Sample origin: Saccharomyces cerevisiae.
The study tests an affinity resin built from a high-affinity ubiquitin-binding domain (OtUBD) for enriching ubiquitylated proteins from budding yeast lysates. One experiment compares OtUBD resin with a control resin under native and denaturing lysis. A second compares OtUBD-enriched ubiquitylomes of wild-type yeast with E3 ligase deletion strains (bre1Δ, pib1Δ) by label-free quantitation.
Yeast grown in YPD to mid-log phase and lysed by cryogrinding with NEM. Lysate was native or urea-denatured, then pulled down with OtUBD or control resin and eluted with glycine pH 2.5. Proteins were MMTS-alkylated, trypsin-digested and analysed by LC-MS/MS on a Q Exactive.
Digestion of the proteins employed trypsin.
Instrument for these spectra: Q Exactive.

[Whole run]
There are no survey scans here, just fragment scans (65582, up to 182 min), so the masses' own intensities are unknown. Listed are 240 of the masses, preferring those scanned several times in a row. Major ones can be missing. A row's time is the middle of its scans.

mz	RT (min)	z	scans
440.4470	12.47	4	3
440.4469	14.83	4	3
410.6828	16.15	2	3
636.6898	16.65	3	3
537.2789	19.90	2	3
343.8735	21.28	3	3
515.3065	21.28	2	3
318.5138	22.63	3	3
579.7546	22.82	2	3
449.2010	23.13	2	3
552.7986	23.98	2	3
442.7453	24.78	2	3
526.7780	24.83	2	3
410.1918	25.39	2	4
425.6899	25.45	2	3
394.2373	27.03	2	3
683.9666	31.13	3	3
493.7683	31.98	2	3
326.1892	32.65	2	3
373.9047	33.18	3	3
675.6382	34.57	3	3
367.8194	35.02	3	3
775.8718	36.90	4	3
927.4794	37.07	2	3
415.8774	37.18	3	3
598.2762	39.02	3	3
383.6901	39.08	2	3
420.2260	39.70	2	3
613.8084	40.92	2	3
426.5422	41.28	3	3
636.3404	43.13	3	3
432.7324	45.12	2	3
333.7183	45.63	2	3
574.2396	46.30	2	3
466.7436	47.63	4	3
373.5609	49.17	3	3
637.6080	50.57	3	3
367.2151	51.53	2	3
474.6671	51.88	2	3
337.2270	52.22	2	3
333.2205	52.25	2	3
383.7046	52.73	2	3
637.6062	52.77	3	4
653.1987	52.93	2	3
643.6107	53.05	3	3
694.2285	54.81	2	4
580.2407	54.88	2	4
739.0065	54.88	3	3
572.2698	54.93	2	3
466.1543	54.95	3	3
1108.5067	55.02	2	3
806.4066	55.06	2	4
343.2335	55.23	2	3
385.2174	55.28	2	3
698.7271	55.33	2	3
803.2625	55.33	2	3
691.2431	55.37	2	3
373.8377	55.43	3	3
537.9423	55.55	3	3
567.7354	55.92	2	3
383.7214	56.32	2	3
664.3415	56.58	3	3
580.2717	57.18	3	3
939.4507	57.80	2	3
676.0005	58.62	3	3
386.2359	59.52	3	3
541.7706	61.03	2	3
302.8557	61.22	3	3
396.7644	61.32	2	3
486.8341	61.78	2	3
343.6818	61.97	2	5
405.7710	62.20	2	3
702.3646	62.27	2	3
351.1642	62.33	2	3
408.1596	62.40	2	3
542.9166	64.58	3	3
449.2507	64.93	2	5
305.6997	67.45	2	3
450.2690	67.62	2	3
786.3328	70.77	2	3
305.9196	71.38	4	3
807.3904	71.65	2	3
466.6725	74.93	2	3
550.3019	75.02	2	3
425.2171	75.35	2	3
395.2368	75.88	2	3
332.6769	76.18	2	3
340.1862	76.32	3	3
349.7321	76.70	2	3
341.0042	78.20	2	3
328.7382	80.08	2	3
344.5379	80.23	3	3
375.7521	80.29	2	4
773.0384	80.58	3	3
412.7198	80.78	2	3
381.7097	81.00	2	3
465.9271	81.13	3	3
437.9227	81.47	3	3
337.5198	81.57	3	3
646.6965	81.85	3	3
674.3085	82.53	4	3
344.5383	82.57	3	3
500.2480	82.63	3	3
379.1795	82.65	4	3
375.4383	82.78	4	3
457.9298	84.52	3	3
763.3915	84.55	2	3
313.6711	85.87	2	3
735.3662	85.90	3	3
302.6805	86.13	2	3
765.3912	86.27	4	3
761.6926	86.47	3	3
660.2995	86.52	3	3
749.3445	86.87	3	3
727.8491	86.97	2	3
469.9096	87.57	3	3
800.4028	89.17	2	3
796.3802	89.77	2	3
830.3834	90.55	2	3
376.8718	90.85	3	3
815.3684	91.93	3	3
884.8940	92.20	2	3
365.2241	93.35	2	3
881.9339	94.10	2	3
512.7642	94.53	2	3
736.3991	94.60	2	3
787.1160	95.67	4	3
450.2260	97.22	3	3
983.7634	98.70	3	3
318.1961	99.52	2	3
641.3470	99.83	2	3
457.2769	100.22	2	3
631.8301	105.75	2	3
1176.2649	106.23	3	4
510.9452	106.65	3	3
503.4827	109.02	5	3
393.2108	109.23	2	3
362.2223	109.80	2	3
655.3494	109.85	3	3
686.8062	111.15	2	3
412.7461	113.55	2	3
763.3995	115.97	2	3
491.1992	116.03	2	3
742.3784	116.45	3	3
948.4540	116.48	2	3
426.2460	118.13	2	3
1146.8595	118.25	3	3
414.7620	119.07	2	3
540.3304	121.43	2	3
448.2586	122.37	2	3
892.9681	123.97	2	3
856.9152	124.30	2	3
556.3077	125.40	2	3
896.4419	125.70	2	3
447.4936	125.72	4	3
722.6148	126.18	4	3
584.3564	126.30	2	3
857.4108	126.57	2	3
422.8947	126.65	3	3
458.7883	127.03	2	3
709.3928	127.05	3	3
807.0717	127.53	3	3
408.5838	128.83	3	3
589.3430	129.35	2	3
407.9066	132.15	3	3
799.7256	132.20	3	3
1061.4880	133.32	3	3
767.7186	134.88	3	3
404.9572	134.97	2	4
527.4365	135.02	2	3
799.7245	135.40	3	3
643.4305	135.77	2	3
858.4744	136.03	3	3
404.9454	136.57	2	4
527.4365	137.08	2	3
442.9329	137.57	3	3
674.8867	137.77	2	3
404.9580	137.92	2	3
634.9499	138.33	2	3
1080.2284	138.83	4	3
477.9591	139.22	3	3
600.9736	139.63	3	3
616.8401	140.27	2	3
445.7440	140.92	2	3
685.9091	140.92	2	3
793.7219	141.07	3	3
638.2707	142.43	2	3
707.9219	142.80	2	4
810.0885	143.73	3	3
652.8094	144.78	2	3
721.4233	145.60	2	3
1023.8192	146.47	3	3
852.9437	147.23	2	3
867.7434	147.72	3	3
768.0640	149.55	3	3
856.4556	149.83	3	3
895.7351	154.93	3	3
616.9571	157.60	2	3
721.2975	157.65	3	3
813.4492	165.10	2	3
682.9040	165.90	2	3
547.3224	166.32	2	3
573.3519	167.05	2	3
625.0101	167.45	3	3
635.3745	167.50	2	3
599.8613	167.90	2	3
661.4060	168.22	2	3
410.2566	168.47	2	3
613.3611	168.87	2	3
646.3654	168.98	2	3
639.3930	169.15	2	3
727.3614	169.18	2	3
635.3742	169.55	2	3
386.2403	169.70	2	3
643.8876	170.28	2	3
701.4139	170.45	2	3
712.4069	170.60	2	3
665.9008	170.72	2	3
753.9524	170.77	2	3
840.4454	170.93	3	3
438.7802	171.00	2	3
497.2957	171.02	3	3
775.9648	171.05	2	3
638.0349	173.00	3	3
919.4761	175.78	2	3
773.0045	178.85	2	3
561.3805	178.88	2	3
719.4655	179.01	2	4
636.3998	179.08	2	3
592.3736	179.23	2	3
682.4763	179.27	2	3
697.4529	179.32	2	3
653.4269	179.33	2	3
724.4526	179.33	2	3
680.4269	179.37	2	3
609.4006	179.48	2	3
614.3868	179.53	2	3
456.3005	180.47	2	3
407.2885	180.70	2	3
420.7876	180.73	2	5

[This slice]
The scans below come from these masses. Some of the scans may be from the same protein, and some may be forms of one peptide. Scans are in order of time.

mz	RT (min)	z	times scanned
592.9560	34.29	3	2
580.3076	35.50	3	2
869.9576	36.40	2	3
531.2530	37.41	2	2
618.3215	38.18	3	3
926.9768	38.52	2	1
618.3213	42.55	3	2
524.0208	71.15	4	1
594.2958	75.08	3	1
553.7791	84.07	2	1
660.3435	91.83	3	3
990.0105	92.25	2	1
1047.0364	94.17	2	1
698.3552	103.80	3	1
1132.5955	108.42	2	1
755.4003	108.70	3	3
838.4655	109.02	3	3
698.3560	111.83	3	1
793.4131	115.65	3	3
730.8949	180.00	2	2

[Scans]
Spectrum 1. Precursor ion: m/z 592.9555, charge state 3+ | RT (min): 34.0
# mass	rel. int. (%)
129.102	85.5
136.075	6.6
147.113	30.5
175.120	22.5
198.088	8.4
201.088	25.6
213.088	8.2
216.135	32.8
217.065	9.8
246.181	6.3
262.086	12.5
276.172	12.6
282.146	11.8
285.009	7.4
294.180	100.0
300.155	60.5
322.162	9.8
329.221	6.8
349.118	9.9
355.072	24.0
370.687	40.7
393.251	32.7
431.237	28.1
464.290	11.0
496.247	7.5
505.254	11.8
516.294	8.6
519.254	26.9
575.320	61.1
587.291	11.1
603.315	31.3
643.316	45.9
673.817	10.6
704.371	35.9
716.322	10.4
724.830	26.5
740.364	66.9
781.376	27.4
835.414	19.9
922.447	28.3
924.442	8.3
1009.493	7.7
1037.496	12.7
Identified fragments: 740.364: y6, 300.155: int. EGI, 643.316: y5, 370.687: y6++, 216.135: b2, 431.237: y3, 781.376: y13++, 519.254: b9++, 724.830: y12++, 175.120: y1, 1037.496: b9, 282.146: int. EGI-H2O, 587.291: precursor-NH3+++, 673.817: b12++, 716.322: y12-NH3++, 322.162: y5++, 329.221: b3
Matches: {"SKIQDKEGIPPDQQR and a calcium ion in place of two protons (+37.947 Da), position not fixed by the fragments": 0.40}

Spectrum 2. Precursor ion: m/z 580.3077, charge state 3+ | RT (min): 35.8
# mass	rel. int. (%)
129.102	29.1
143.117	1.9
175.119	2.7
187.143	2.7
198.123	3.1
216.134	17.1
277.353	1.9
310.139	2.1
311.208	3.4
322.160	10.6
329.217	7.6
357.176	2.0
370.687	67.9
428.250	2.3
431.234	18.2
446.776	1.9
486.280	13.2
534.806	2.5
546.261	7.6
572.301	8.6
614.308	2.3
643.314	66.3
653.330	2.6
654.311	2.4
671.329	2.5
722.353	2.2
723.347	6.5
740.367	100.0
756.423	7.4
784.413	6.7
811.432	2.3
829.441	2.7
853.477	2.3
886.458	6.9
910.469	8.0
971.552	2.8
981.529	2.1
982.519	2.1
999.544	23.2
Identified fragments: 740.367: y6, 370.687: y6++, 643.314: y5, 999.544: b9, 431.234: y3, 216.134: b2, 322.160: y5++, 572.301: b5, 910.469: y8, 329.217: b3, 546.261: y4, 886.458: b8, 723.347: y6-NH3, 311.208: b3-H2O, 198.123: b2-H2O, 971.552: a9, 829.441: b7, 175.119: y1, 811.432: b7-H2O, 428.250: int. KEGI, 722.353: y6-H2O, 982.519: b9-NH3, 981.529: b9-H2O, 310.139: int. PPD, 357.176: int. IQD
Matches: {"SKIQDKEGIPPDQQR": 0.99}

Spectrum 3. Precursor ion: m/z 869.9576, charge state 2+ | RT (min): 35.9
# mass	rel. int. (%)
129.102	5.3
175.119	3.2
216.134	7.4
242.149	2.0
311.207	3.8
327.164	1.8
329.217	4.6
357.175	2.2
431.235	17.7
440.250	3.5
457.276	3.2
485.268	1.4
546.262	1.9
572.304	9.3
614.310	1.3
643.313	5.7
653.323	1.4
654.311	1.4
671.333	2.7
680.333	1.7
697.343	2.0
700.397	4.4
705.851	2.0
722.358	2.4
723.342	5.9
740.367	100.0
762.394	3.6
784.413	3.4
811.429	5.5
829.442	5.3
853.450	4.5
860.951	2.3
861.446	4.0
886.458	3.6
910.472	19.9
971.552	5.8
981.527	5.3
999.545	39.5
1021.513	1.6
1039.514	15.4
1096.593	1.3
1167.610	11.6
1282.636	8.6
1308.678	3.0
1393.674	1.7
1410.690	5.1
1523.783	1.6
The same neutral mass as scan 2, in a different charge state and at about the same time. Recurring here: that scan's b8, b9, y1, y3, y4, y5, y6 and y8.
Identified fragments: 740.367: y6, 999.545: b9, 910.472: y8, 431.235: y3, 1039.514: y9, 1167.610: y10, 572.304: b5, 1282.636: y11, 216.134: b2, 723.342: y6-NH3, 971.552: a9, 643.313: y5, 811.429: b7-H2O, 981.527: b9-H2O, 829.442: b7, 1410.690: y12, 329.217: b3, 853.450: y7, 700.397: b6, 861.446: precursor-NH3++, 311.207: b3-H2O, 886.458: b8, 762.394: y13++, 440.250: b4-NH3, 457.276: b4, 175.119: y1, 1308.678: b12, 722.358: y6-H2O, 860.951: precursor-H2O++, 357.175: int. IQD, 697.343: y12-NH3++, 705.851: y12++, 242.149: int. IQ, 546.262: y4, 1393.674: y12-NH3, 1523.783: y13, 1021.513: y9-H2O, 485.268: int. KIQD, 1096.593: b10
Matches: {"SKIQDKEGIPPDQQR": 0.99}

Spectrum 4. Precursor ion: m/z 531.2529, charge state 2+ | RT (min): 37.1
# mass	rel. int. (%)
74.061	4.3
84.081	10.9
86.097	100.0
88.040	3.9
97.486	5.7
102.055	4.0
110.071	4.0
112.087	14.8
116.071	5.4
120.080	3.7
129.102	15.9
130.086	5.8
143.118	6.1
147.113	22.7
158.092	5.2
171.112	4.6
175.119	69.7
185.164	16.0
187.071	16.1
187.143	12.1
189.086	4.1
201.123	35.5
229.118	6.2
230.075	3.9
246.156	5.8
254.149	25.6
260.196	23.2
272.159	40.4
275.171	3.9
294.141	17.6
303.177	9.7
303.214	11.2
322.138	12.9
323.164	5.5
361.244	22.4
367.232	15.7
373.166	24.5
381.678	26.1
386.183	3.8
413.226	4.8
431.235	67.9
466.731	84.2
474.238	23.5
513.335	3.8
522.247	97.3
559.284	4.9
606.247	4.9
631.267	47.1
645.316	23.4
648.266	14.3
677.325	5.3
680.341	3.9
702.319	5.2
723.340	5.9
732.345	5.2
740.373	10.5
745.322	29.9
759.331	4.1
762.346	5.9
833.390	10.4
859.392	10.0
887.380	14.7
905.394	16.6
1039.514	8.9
Identified fragments: nothing assigned
Matches: none found

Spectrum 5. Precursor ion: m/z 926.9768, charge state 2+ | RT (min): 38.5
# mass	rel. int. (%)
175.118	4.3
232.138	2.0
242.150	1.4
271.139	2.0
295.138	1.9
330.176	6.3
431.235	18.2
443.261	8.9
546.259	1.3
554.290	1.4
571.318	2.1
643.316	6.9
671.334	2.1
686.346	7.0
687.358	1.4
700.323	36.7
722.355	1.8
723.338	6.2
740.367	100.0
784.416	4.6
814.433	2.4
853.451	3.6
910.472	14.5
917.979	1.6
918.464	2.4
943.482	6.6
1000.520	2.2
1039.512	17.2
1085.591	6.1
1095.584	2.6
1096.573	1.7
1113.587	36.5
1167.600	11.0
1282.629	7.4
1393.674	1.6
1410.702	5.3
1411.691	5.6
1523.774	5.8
Compared with scan 2, this peptide measures about 114.04 Da heavier. The peaks in common include scan 2's y1, y3, y4, y5, y6 and y8. Shifted by that mass: that scan's b2 to 330.176, b3 to 443.261, b5 to 686.346, b7 to 943.482, b9 to 1113.587.
Identified fragments: 740.367: y6, 1113.587: b9, 431.235: y3, 1039.512: y9, 910.472: y8, 1167.600: y10, 443.261: b3, 1282.629: y11, 686.346: b5, 643.316: y5, 943.482: b7, 330.176: b2, 723.338: y6-NH3, 1085.591: a9, 1523.774: y13, 1410.702: y12, 175.118: y1, 853.451: y7, 1095.584: b9-H2O, 814.433: b6, 918.464: precursor-NH3++, 571.318: b4, 722.355: y6-H2O, 1393.674: y12-NH3, 917.979: precursor-H2O++, 554.290: b4-NH3, 242.150: int. IQ, 546.259: y4
Matches: {"SK(gg)IQDKEGIPPDQQR": 0.85}

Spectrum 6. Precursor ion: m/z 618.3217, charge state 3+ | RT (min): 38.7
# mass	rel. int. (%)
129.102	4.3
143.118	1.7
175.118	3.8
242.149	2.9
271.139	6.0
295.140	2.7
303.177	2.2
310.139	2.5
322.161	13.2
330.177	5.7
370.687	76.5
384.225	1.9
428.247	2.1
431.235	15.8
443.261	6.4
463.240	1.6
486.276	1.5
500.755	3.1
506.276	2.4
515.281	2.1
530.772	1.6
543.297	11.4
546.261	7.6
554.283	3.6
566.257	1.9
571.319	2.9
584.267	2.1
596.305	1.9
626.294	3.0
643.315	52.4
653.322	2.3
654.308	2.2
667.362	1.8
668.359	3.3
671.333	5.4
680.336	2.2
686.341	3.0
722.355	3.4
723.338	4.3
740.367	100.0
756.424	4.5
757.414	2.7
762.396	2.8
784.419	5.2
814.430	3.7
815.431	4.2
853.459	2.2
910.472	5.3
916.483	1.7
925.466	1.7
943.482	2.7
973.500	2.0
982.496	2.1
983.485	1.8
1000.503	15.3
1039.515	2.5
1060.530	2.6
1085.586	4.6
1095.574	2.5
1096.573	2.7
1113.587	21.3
Same neutral mass as scan 5, at another charge and at about the same time. Shared peaks include that scan's y1, y3, y4, y5, y6, y7, y8 and y9.
Identified fragments: 740.367: y6, 370.687: y6++, 643.315: y5, 1113.587: b9, 431.235: y3, 1000.503: b8, 322.161: y5++, 546.261: y4, 443.261: b3, 330.177: b2, 910.472: y8, 1085.586: a9, 723.338: y6-NH3, 175.118: y1, 722.355: y6-H2O, 500.755: b8++, 686.341: b5, 626.294: y5-NH3, 242.149: int. IQ, 571.319: b4, 762.396: y13++, 943.482: b7, 1096.573: b9-H2O iso1, 1095.574: b9-H2O, 310.139: int. PPD, 1039.515: y9, 853.459: y7, 303.177: y2, 428.247: int. KEGI, 982.496: b8-H2O, 566.257: int. PPDQQ, 983.485: b8-NH3, 925.466: b7-H2O, 463.240: b7-H2O++
Matches: {"SK(gg)IQDKEGIPPDQQR": 0.90}

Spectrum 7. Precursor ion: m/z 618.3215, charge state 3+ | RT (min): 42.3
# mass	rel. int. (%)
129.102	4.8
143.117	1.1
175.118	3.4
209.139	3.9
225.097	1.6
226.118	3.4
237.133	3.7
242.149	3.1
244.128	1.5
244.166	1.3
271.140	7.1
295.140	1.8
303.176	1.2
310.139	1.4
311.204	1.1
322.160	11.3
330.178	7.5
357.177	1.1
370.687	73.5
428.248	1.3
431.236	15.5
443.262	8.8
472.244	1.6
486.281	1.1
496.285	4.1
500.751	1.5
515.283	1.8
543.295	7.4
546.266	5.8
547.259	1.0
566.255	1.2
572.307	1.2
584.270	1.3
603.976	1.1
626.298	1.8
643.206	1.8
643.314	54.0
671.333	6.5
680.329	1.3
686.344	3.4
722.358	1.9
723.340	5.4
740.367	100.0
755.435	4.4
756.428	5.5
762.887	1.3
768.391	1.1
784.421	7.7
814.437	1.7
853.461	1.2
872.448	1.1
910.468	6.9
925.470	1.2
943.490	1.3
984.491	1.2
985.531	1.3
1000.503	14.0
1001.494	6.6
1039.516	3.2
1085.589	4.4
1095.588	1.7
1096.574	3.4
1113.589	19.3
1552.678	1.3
Same precursor as scan 6, but 4 min later. Shared peaks include that scan's y4, y5, y5++, y6, y6++, y7, y8 and y9.
Identified fragments: 740.367: y6, 370.687: y6++, 643.314: y5, 1113.589: b9, 431.236: y3, 1000.503: b8, 322.160: y5++, 443.262: b3, 330.178: b2, 910.468: y8, 546.266: y4, 723.340: y6-NH3, 1085.589: a9, 686.344: b5, 175.118: y1, 1096.574: b9-NH3, 1039.516: y9, 242.149: int. IQ, 722.358: y6-H2O, 814.437: b6, 1095.588: b9-H2O, 472.244: b7++, 500.751: b8++, 244.128: int. DK, 310.139: int. PPD, 428.248: int. KEGI, 943.490: b7, 566.255: int. PPDQQ, 303.176: y2, 853.461: y7, 925.470: b7-H2O, 357.177: int. IQD
Matches: {"SK(gg)IQDKEGIPPDQQR": 0.85}

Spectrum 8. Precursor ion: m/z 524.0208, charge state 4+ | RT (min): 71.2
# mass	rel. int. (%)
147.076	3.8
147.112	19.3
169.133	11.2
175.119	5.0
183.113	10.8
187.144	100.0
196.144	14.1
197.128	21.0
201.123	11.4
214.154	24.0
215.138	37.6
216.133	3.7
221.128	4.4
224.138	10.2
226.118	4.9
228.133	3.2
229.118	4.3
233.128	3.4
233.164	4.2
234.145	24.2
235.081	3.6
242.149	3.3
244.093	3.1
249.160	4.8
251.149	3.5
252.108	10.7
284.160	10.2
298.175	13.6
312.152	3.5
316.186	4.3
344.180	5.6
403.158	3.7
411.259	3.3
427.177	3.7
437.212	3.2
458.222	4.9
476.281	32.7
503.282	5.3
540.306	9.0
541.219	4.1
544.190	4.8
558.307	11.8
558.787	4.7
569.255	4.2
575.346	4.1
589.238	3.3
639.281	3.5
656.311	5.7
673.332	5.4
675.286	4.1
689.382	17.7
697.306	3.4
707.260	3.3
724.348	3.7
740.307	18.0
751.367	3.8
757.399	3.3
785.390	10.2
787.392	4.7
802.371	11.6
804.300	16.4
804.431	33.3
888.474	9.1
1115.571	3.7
Identified fragments: 187.144: a2, 215.138: b2, 804.431: y6, 476.281: y3, 234.145: y2, 197.128: b2-H2O, 147.112: y1, 689.382: y5, 298.175: b3-H2O, 558.307: b5, 201.123: int. EV-CO, 540.306: b5-H2O, 344.180: int. TLE, 558.787: y9-NH3++, 787.392: y6-NH3, 316.186: b3, 229.118: int. EV, 575.346: y4, 1115.571: y9-H2O, 216.133: y2-H2O, 411.259: b4-H2O
Matches: {"TITLEVESSDTIDNVK(gg)SK": 0.90}

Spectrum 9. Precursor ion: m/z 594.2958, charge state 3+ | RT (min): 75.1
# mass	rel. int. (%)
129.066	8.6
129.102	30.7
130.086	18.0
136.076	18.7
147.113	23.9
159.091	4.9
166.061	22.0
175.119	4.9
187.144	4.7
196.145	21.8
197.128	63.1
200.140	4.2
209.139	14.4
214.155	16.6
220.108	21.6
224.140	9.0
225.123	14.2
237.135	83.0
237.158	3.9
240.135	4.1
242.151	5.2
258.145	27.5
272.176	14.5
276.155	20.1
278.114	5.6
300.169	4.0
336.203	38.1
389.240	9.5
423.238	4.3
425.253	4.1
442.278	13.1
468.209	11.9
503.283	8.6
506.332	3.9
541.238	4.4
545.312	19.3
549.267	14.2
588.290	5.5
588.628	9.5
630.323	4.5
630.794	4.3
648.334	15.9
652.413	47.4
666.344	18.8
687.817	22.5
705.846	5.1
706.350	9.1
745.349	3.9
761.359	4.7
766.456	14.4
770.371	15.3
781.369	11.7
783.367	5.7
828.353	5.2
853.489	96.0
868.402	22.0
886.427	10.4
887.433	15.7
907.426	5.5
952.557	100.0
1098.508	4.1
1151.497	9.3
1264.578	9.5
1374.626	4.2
Identified fragments: 129.102: y1-H2O, 258.145: y2-H2O, 147.113: y1, 687.817: b12-H2O++, 868.402: y7, 276.155: y2, 666.344: y5, 136.076: imm Y, 130.086: y1-NH3, 214.155: a2, 648.334: y11++, 770.371: y13++, 549.267: b10-H2O++, 225.123: b2-NH3, 468.209: b4-H2O, 781.369: y6, 389.240: y3, 588.628: precursor-H2O+++ iso1, 224.140: b2-H2O, 503.283: y4, 783.367: b7-NH3, 588.290: precursor-H2O+++, 242.151: b2, 705.846: y12++, 761.359: y13-H2O++, 630.794: b11-H2O++, 1374.626: b12-H2O, 1098.508: b10-NH3
Matches: {"QLEDGRTLSDYNIQ(deam)K": 0.99}

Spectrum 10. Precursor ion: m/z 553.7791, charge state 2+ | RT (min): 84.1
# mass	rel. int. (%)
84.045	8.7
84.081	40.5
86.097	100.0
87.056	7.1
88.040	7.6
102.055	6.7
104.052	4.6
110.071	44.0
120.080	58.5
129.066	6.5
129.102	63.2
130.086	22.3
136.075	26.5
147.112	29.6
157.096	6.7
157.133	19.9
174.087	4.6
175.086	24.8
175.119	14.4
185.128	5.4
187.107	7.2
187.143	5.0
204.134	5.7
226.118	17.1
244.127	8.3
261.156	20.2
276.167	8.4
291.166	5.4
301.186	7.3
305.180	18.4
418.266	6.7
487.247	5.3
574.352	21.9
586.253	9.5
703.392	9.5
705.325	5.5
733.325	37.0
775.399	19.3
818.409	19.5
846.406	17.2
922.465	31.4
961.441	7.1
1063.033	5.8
Identified fragments: 86.097: imm L/I, 129.102: y1-H2O, 84.081: imm K-NH3, 733.325: b7, 147.112: y1, 130.086: y1-NH3, 261.156: y2, 818.409: a8, 846.406: b8, 244.127: y2-NH3, 87.056: imm N, 705.325: a7, 104.052: imm M
Matches: {"TSTPTMNLNK": 0.45}

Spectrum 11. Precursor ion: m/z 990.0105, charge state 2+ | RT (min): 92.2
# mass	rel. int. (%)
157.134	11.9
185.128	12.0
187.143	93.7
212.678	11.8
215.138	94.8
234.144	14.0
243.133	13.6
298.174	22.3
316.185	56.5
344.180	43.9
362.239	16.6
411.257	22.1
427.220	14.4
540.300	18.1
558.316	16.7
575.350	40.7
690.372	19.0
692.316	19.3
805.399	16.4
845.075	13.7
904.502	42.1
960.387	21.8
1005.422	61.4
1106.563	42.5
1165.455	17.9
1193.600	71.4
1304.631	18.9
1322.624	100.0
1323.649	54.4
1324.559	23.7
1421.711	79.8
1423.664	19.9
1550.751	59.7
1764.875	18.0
Compared with scan 8, this peptide measures about 114.05 Da lighter. The peaks in common include that scan's b2, b3, b5 and y2. Moved by the same mass: scan 8's y3 to 362.239, y6 to 690.372.
Identified fragments: 1322.624: y12, 215.138: b2, 187.143: a2, 1421.711: y13, 1193.600: y11, 1550.751: y14, 316.185: b3, 344.180: int. TLE, 1106.563: y10, 904.502: y8, 575.350: y5, 298.174: b3-H2O, 411.257: b4-H2O, 690.372: y6, 1304.631: y12-H2O, 540.300: b5-H2O, 1764.875: y16, 558.316: b5, 362.239: y3, 234.144: y2, 243.133: int. LE
Matches: {"TITLEVESSDTIDNVKSK": 0.99}

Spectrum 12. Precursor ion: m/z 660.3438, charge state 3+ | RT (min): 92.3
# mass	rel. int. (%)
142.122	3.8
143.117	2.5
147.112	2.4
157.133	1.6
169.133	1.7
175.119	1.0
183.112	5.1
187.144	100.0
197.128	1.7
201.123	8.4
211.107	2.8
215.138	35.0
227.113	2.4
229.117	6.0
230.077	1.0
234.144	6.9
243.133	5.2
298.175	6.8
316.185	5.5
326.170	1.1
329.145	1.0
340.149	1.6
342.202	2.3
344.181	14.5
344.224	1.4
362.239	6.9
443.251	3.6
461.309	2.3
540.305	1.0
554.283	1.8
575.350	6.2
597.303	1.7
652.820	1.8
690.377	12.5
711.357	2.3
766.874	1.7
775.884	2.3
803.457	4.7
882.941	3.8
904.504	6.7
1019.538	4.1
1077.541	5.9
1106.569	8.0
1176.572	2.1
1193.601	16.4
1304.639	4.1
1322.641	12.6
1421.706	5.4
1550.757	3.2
Same neutral mass as scan 11, at another charge and at about the same time. The peaks in common include scan 11's y5, y6, y8, y10, y11, y12, y13 and y14.
Identified fragments: 187.144: a2, 215.138: b2, 1193.601: y11, 344.181: int. TLE, 1322.641: y12, 690.377: y6, 201.123: int. EV-CO, 1106.569: y10, 234.144: y2, 362.239: y3, 298.175: b3-H2O, 904.504: y8, 575.350: y5, 229.117: int. EV, 316.185: b3, 1421.706: y13, 243.133: int. LE, 803.457: y7, 1304.639: y12-H2O, 1019.538: y9, 882.941: y16++, 443.251: int. TLEV, 1550.757: y14, 211.107: int. EV-H2O, 147.112: y1, 775.884: y14++, 711.357: y13++, 342.202: int. LEV, 461.309: y4, 1176.572: b11, 652.820: y12-H2O++, 597.303: y11++, 197.128: b2-H2O, 766.874: y14-H2O++, 344.224: y3-H2O, 326.170: int. TLE-H2O, 230.077: int. DN, 329.145: int. DNV, 540.305: b5-H2O
Matches: {"TITLEVESSDTIDNVKSK": 0.99}

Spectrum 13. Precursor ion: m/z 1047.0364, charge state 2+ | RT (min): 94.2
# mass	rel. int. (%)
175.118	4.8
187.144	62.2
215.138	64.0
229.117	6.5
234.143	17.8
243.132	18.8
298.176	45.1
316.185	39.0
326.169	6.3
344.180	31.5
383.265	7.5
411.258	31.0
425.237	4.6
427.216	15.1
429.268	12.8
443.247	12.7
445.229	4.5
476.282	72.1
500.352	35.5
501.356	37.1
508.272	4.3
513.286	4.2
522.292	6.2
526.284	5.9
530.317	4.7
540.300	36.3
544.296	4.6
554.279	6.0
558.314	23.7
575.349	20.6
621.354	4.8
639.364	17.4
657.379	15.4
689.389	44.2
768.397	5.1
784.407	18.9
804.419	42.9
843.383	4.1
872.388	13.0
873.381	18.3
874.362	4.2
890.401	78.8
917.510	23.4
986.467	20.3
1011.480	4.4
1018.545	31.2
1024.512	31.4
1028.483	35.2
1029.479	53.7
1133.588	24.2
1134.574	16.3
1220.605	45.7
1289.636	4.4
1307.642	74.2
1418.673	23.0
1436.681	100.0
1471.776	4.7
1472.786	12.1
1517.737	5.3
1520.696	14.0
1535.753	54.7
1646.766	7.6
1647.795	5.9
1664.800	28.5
Same neutral mass as scan 8, at another charge, but 23 min later. Shared peaks include that scan's b2, b3, b5, y2, y3, y4, y5 and y6.
Identified fragments: 1436.681: y12, 1307.642: y11, 476.282: y3, 215.138: b2, 187.144: a2, 1535.753: y13, 1220.605: y10, 298.176: b3-H2O, 689.389: y5, 804.419: y6, 316.185: b3, 540.300: b5-H2O, 344.180: int. TLE, 1018.545: y8, 411.258: b4-H2O, 1664.800: y14, 1133.588: y9, 558.314: b5, 917.510: y7, 1418.673: y12-H2O, 575.349: y4, 243.132: int. LE, 234.143: y2, 639.364: b6-H2O, 657.379: b6, 429.268: b4, 443.247: int. TLEV, 1646.766: y14-H2O, 229.117: int. EV, 326.169: int. TLE-H2O, 1517.737: y13-H2O, 530.317: a5, 1289.636: b12
Matches: {"TITLEVESSDTIDNVK(gg)SK": 0.90}

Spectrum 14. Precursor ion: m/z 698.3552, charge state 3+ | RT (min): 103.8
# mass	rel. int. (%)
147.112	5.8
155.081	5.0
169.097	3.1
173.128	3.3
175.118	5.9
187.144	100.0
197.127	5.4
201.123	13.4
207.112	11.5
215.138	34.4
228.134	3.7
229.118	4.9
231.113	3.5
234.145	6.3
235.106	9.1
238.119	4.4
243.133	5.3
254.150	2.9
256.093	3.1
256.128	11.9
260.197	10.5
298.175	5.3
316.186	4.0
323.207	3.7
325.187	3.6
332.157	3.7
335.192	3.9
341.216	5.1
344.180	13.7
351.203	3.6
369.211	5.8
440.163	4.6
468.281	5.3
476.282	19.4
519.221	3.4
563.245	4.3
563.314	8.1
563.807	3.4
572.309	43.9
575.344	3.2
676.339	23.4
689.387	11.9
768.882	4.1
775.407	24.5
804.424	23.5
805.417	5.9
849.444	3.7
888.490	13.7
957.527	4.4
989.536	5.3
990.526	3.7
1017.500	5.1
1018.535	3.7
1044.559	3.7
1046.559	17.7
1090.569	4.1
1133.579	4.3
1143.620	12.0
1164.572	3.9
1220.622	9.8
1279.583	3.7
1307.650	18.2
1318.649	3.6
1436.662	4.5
Compared with scan 12, the neutral mass is about 114.03 Da heavier. Recurring here: that scan's b2, b3, y1 and y2. Moved by the same mass: that scan's y4 to 575.344, y5 to 689.387, y6 to 804.424, y8 to 1018.535, y9 to 1133.579.
Identified fragments: 187.144: a2, 215.138: b2, 804.424: y6, 1307.650: y11, 344.180: int. TLE, 689.387: y5, 1220.622: y10, 234.145: y2, 147.112: y1, 197.127: b2-H2O, 298.175: b3-H2O, 1436.662: y12, 1133.579: y9, 316.186: b3, 1018.535: y8, 575.344: y4
Matches: {"TITLEVESSDTIDNVK(glut)SK": 0.90}

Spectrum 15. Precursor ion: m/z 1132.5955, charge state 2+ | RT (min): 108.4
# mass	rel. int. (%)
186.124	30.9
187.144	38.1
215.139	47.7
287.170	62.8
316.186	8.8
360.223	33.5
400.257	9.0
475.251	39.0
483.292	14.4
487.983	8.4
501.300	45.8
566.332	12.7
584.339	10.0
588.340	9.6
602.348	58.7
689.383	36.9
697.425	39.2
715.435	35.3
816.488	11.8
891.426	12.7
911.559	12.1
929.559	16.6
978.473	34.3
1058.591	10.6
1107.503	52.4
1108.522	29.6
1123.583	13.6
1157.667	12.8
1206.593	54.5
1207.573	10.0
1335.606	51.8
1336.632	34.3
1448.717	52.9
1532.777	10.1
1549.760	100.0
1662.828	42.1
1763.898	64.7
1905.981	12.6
Identified fragments: 1549.760: y14, 1763.898: y16, 287.170: int. TGK, 602.348: b6, 1206.593: y11, 1448.717: y13, 1107.503: y10, 1335.606: y12, 215.139: b2, 501.300: b5, 1662.828: y15, 697.425: b7-H2O, 475.251: y4, 187.144: a2, 689.383: y6, 715.435: b7, 978.473: y9, 360.223: y3, 186.124: int. GK, 929.559: b9, 483.292: b5-H2O, 1123.583: precursor-H2O++, 1157.667: b11, 891.426: y8, 911.559: b9-H2O, 816.488: b8, 1058.591: b10, 584.339: b6-H2O, 588.340: y5, 400.257: int. LTGK, 316.186: b3
Matches: {"TLTGKTITLEVESSDTIDNVK": 0.99}

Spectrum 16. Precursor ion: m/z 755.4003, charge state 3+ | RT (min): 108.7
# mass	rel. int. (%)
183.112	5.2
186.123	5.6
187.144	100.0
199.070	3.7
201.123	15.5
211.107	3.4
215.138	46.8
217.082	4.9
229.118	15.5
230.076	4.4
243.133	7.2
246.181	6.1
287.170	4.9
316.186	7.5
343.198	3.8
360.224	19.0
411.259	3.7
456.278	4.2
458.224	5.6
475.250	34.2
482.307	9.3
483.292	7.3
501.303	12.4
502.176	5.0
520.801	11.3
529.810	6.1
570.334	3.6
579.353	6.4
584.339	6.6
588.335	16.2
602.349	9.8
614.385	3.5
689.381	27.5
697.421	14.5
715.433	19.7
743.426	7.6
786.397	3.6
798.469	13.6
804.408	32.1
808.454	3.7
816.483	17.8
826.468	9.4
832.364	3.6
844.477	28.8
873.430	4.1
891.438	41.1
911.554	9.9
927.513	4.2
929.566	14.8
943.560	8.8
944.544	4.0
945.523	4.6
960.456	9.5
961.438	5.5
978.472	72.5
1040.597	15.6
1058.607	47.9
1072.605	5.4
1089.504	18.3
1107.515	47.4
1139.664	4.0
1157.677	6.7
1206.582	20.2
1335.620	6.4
The same neutral mass as scan 15, at another charge and at about the same time. The peaks in common include scan 15's y4, y5, y6, y8, y9, y10, y11 and y12.
Identified fragments: 187.144: a2, 978.472: y9, 1058.607: b10, 1107.515: y10, 215.138: b2, 891.438: y8, 475.250: y4, 804.408: y7, 689.381: y6, 1206.582: y11, 715.433: b7, 360.224: y3, 1089.504: y10-H2O, 816.483: b8, 588.335: y5, 1040.597: b10-H2O, 201.123: int. EV-CO, 229.118: int. EV, 929.566: b9, 697.421: b7-H2O, 798.469: b8-H2O, 501.303: b5, 520.801: b10-H2O++, 911.554: b9-H2O, 602.349: b6, 960.456: y9-H2O, 316.186: b3, 483.292: b5-H2O, 243.133: int. LE, 1157.677: b11, 584.339: b6-H2O, 1335.620: y12, 529.810: b10++, 246.181: y2, 458.224: y4-NH3, 186.123: int. GK, 961.438: y9-NH3, 287.170: int. TGK, 217.082: int. ES, 230.076: int. DN, 456.278: b9-H2O++, 873.430: y8-H2O, 1139.664: b11-H2O, 343.198: y3-NH3, 199.070: int. ES-H2O, 786.397: y7-H2O, 211.107: int. EV-H2O
Matches: {"TLTGKTITLEVESSDTIDNVK": 0.99}

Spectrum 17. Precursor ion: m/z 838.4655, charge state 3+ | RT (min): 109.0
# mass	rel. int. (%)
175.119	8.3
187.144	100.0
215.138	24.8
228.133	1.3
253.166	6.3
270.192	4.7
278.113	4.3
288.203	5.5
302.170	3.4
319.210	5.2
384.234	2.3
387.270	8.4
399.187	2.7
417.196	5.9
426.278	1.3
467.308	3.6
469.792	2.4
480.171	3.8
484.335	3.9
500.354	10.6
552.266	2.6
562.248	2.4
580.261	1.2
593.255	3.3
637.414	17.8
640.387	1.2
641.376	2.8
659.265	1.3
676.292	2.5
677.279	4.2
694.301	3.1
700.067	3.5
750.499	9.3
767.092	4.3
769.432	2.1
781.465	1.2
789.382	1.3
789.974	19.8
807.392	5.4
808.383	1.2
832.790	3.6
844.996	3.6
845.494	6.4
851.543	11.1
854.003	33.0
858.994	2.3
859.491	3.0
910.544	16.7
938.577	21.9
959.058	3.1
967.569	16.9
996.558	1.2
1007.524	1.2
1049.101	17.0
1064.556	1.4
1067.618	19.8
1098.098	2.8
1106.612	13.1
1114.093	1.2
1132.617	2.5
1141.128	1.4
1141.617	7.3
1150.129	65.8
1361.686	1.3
Identified fragments: 187.144: a2, 1150.129: y18++, 854.003: y13++, 215.138: b2, 789.974: y12++, 1049.101: y16++, 967.569: y15++, 910.544: y14++, 1106.612: y17++, 175.119: y1, 1141.617: y18-NH3++, 845.494: y13-NH3++, 417.196: b4, 288.203: y2, 807.392: b7, 270.192: y2-H2O, 767.092: y18+++, 278.113: int. YN, 677.279: b6-NH3, 480.171: int. SDYN, 832.790: precursor-NH3+++, 844.996: y13-H2O++, 302.170: b3, 959.058: y15-NH3++, 694.301: b6, 1098.098: y17-NH3++, 399.187: b4-H2O, 552.266: a5, 676.292: b6-H2O, 562.248: b5-H2O, 1141.128: y18-H2O++, 228.133: int. NI, 789.382: b7-H2O, 580.261: b5, 781.465: y12-NH3++
Matches: {"TLSDYNIQK(gg)ESTLHLVLRLR": 0.35}

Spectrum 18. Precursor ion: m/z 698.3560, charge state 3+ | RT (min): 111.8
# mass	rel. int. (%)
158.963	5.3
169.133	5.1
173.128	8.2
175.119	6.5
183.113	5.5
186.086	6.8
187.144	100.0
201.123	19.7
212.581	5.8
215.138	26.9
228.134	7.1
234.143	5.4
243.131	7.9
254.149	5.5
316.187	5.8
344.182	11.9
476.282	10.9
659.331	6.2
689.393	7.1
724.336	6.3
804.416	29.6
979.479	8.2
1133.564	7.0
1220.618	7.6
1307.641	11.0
Identified fragments: 187.144: a2, 804.416: y6, 215.138: b2, 344.182: int. TLE, 1307.641: y11, 1220.618: y10, 689.393: y5, 1133.564: y9, 316.187: b3, 234.143: y2
Matches: {"TITLEVESSDTIDNVK(glut)SK": 0.40}

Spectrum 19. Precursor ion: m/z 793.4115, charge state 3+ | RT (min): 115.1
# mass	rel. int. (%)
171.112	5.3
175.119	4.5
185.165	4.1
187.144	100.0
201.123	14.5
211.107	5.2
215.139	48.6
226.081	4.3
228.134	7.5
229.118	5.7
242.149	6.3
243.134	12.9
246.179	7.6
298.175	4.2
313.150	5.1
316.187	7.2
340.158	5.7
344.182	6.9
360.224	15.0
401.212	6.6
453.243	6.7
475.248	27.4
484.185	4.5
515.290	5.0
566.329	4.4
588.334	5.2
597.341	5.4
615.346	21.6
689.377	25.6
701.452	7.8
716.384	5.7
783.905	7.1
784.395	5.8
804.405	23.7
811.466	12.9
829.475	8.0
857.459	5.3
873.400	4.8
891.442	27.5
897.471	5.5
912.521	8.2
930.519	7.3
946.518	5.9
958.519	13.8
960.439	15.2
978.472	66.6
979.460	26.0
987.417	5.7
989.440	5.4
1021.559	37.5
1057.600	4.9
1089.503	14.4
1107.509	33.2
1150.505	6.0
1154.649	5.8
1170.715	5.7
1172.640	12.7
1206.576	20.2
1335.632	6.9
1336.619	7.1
Compared with scan 16, the neutral mass is about 114.03 Da heavier. The peaks in common include that scan's y5, y6, y7, y8, y9, y10, y11 and y12. Shifted by that mass: that scan's b5 to 615.346, b6 to 716.384, b7 to 829.475, b8 to 930.519, b10 to 1172.640.
Identified fragments: 187.144: a2, 978.472: y9, 215.139: b2, 1107.509: y10, 891.442: y8, 475.248: y4, 689.377: y6, 804.405: y7, 615.346: b5, 1206.576: y11, 360.224: y3, 201.123: int. EV-CO, 1089.503: y10-H2O, 811.466: b7-H2O, 243.134: int. LE, 1172.640: b10, 912.521: b8-H2O, 829.475: b7, 246.179: y2, 930.519: b8, 316.187: b3, 344.182: int. K(glut)T, 1335.632: y12, 1154.649: b10-H2O, 229.118: int. EV, 716.384: b6, 588.334: y5, 211.107: int. EV-H2O, 298.175: b3-H2O
Matches: {"TLTGK(glut)TITLEVESSDTIDNVK": 0.90}

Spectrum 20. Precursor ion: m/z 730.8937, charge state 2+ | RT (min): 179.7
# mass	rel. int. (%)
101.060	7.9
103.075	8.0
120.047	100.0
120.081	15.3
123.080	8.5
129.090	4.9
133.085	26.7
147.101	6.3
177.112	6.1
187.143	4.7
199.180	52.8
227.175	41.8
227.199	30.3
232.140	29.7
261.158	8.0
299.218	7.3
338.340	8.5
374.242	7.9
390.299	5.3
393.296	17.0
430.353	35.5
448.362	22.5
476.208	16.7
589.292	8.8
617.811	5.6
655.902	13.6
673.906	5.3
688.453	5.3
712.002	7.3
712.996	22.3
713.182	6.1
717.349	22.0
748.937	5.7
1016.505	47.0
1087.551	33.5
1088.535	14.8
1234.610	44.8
Identified fragments: 199.180: a2, 1016.505: y8, 1234.610: y10, 227.175: b2, 1087.551: y9, 232.140: y2, 717.349: y6, 476.208: y4, 120.081: imm F, 589.292: y5, 261.158: int. IF, 374.242: b3, 617.811: y10++
Matches: {"LIFAGK(glut)QLEDGR": 0.90}

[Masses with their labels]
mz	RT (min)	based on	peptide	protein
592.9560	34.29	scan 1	SKIQDKEGIPPDQQR + a calcium ion in place of two protons (+37.947 Da) (site open) (only a guess)	RPL40A (or a close relative), if the peptide is right
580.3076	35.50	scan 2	SKIQDKEGIPPDQQR	RPL40A (or a close relative)
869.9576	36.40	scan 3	SKIQDKEGIPPDQQR	RPL40A (or a close relative)
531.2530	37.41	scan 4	not assigned	-
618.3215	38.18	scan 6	SK(gg)IQDKEGIPPDQQR	RPL40A (or a close relative)
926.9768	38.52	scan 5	SK(gg)IQDKEGIPPDQQR	RPL40A (or a close relative)
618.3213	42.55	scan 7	SK(gg)IQDKEGIPPDQQR	RPL40A (or a close relative)
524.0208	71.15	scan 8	TITLEVESSDTIDNVK(gg)SK	RPL40A (or a close relative)
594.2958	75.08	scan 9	QLEDGRTLSDYNIQ(deam)K	RPL40A (or a close relative)
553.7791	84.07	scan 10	TSTPTMNLNK (only a guess)	SNX41, if the peptide is right
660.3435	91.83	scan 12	TITLEVESSDTIDNVKSK	RPL40A (or a close relative)
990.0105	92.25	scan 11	TITLEVESSDTIDNVKSK	RPL40A (or a close relative)
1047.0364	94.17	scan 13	TITLEVESSDTIDNVK(gg)SK	RPL40A (or a close relative)
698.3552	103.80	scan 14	TITLEVESSDTIDNVK(glut)SK	RPL40A (or a close relative)
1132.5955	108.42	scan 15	TLTGKTITLEVESSDTIDNVK	RPL40A (or a close relative)
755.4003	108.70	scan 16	TLTGKTITLEVESSDTIDNVK	RPL40A (or a close relative)
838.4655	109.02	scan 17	TLSDYNIQK(gg)ESTLHLVLRLR (only a guess)	RPL40A (or a close relative), if the peptide is right
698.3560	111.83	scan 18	TITLEVESSDTIDNVK(glut)SK (only a guess)	RPL40A (or a close relative), if the peptide is right
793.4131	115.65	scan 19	TLTGK(glut)TITLEVESSDTIDNVK	RPL40A (or a close relative)
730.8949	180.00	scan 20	LIFAGK(glut)QLEDGR	RPL40A (or a close relative)

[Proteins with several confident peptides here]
- Scans 2, 3, 5, 6, 7, 8, 9, 11, 12, 13, 14, 15, 16, 19 and 20: 5 peptides of Ubiquitin-ribosomal protein eL40A fusion protein (RPL40A, P0CH08). These scans cover residues 7-63 of its 128 residues. Each could also come from a close relative. Scans 1, 17 and 18 may belong here too.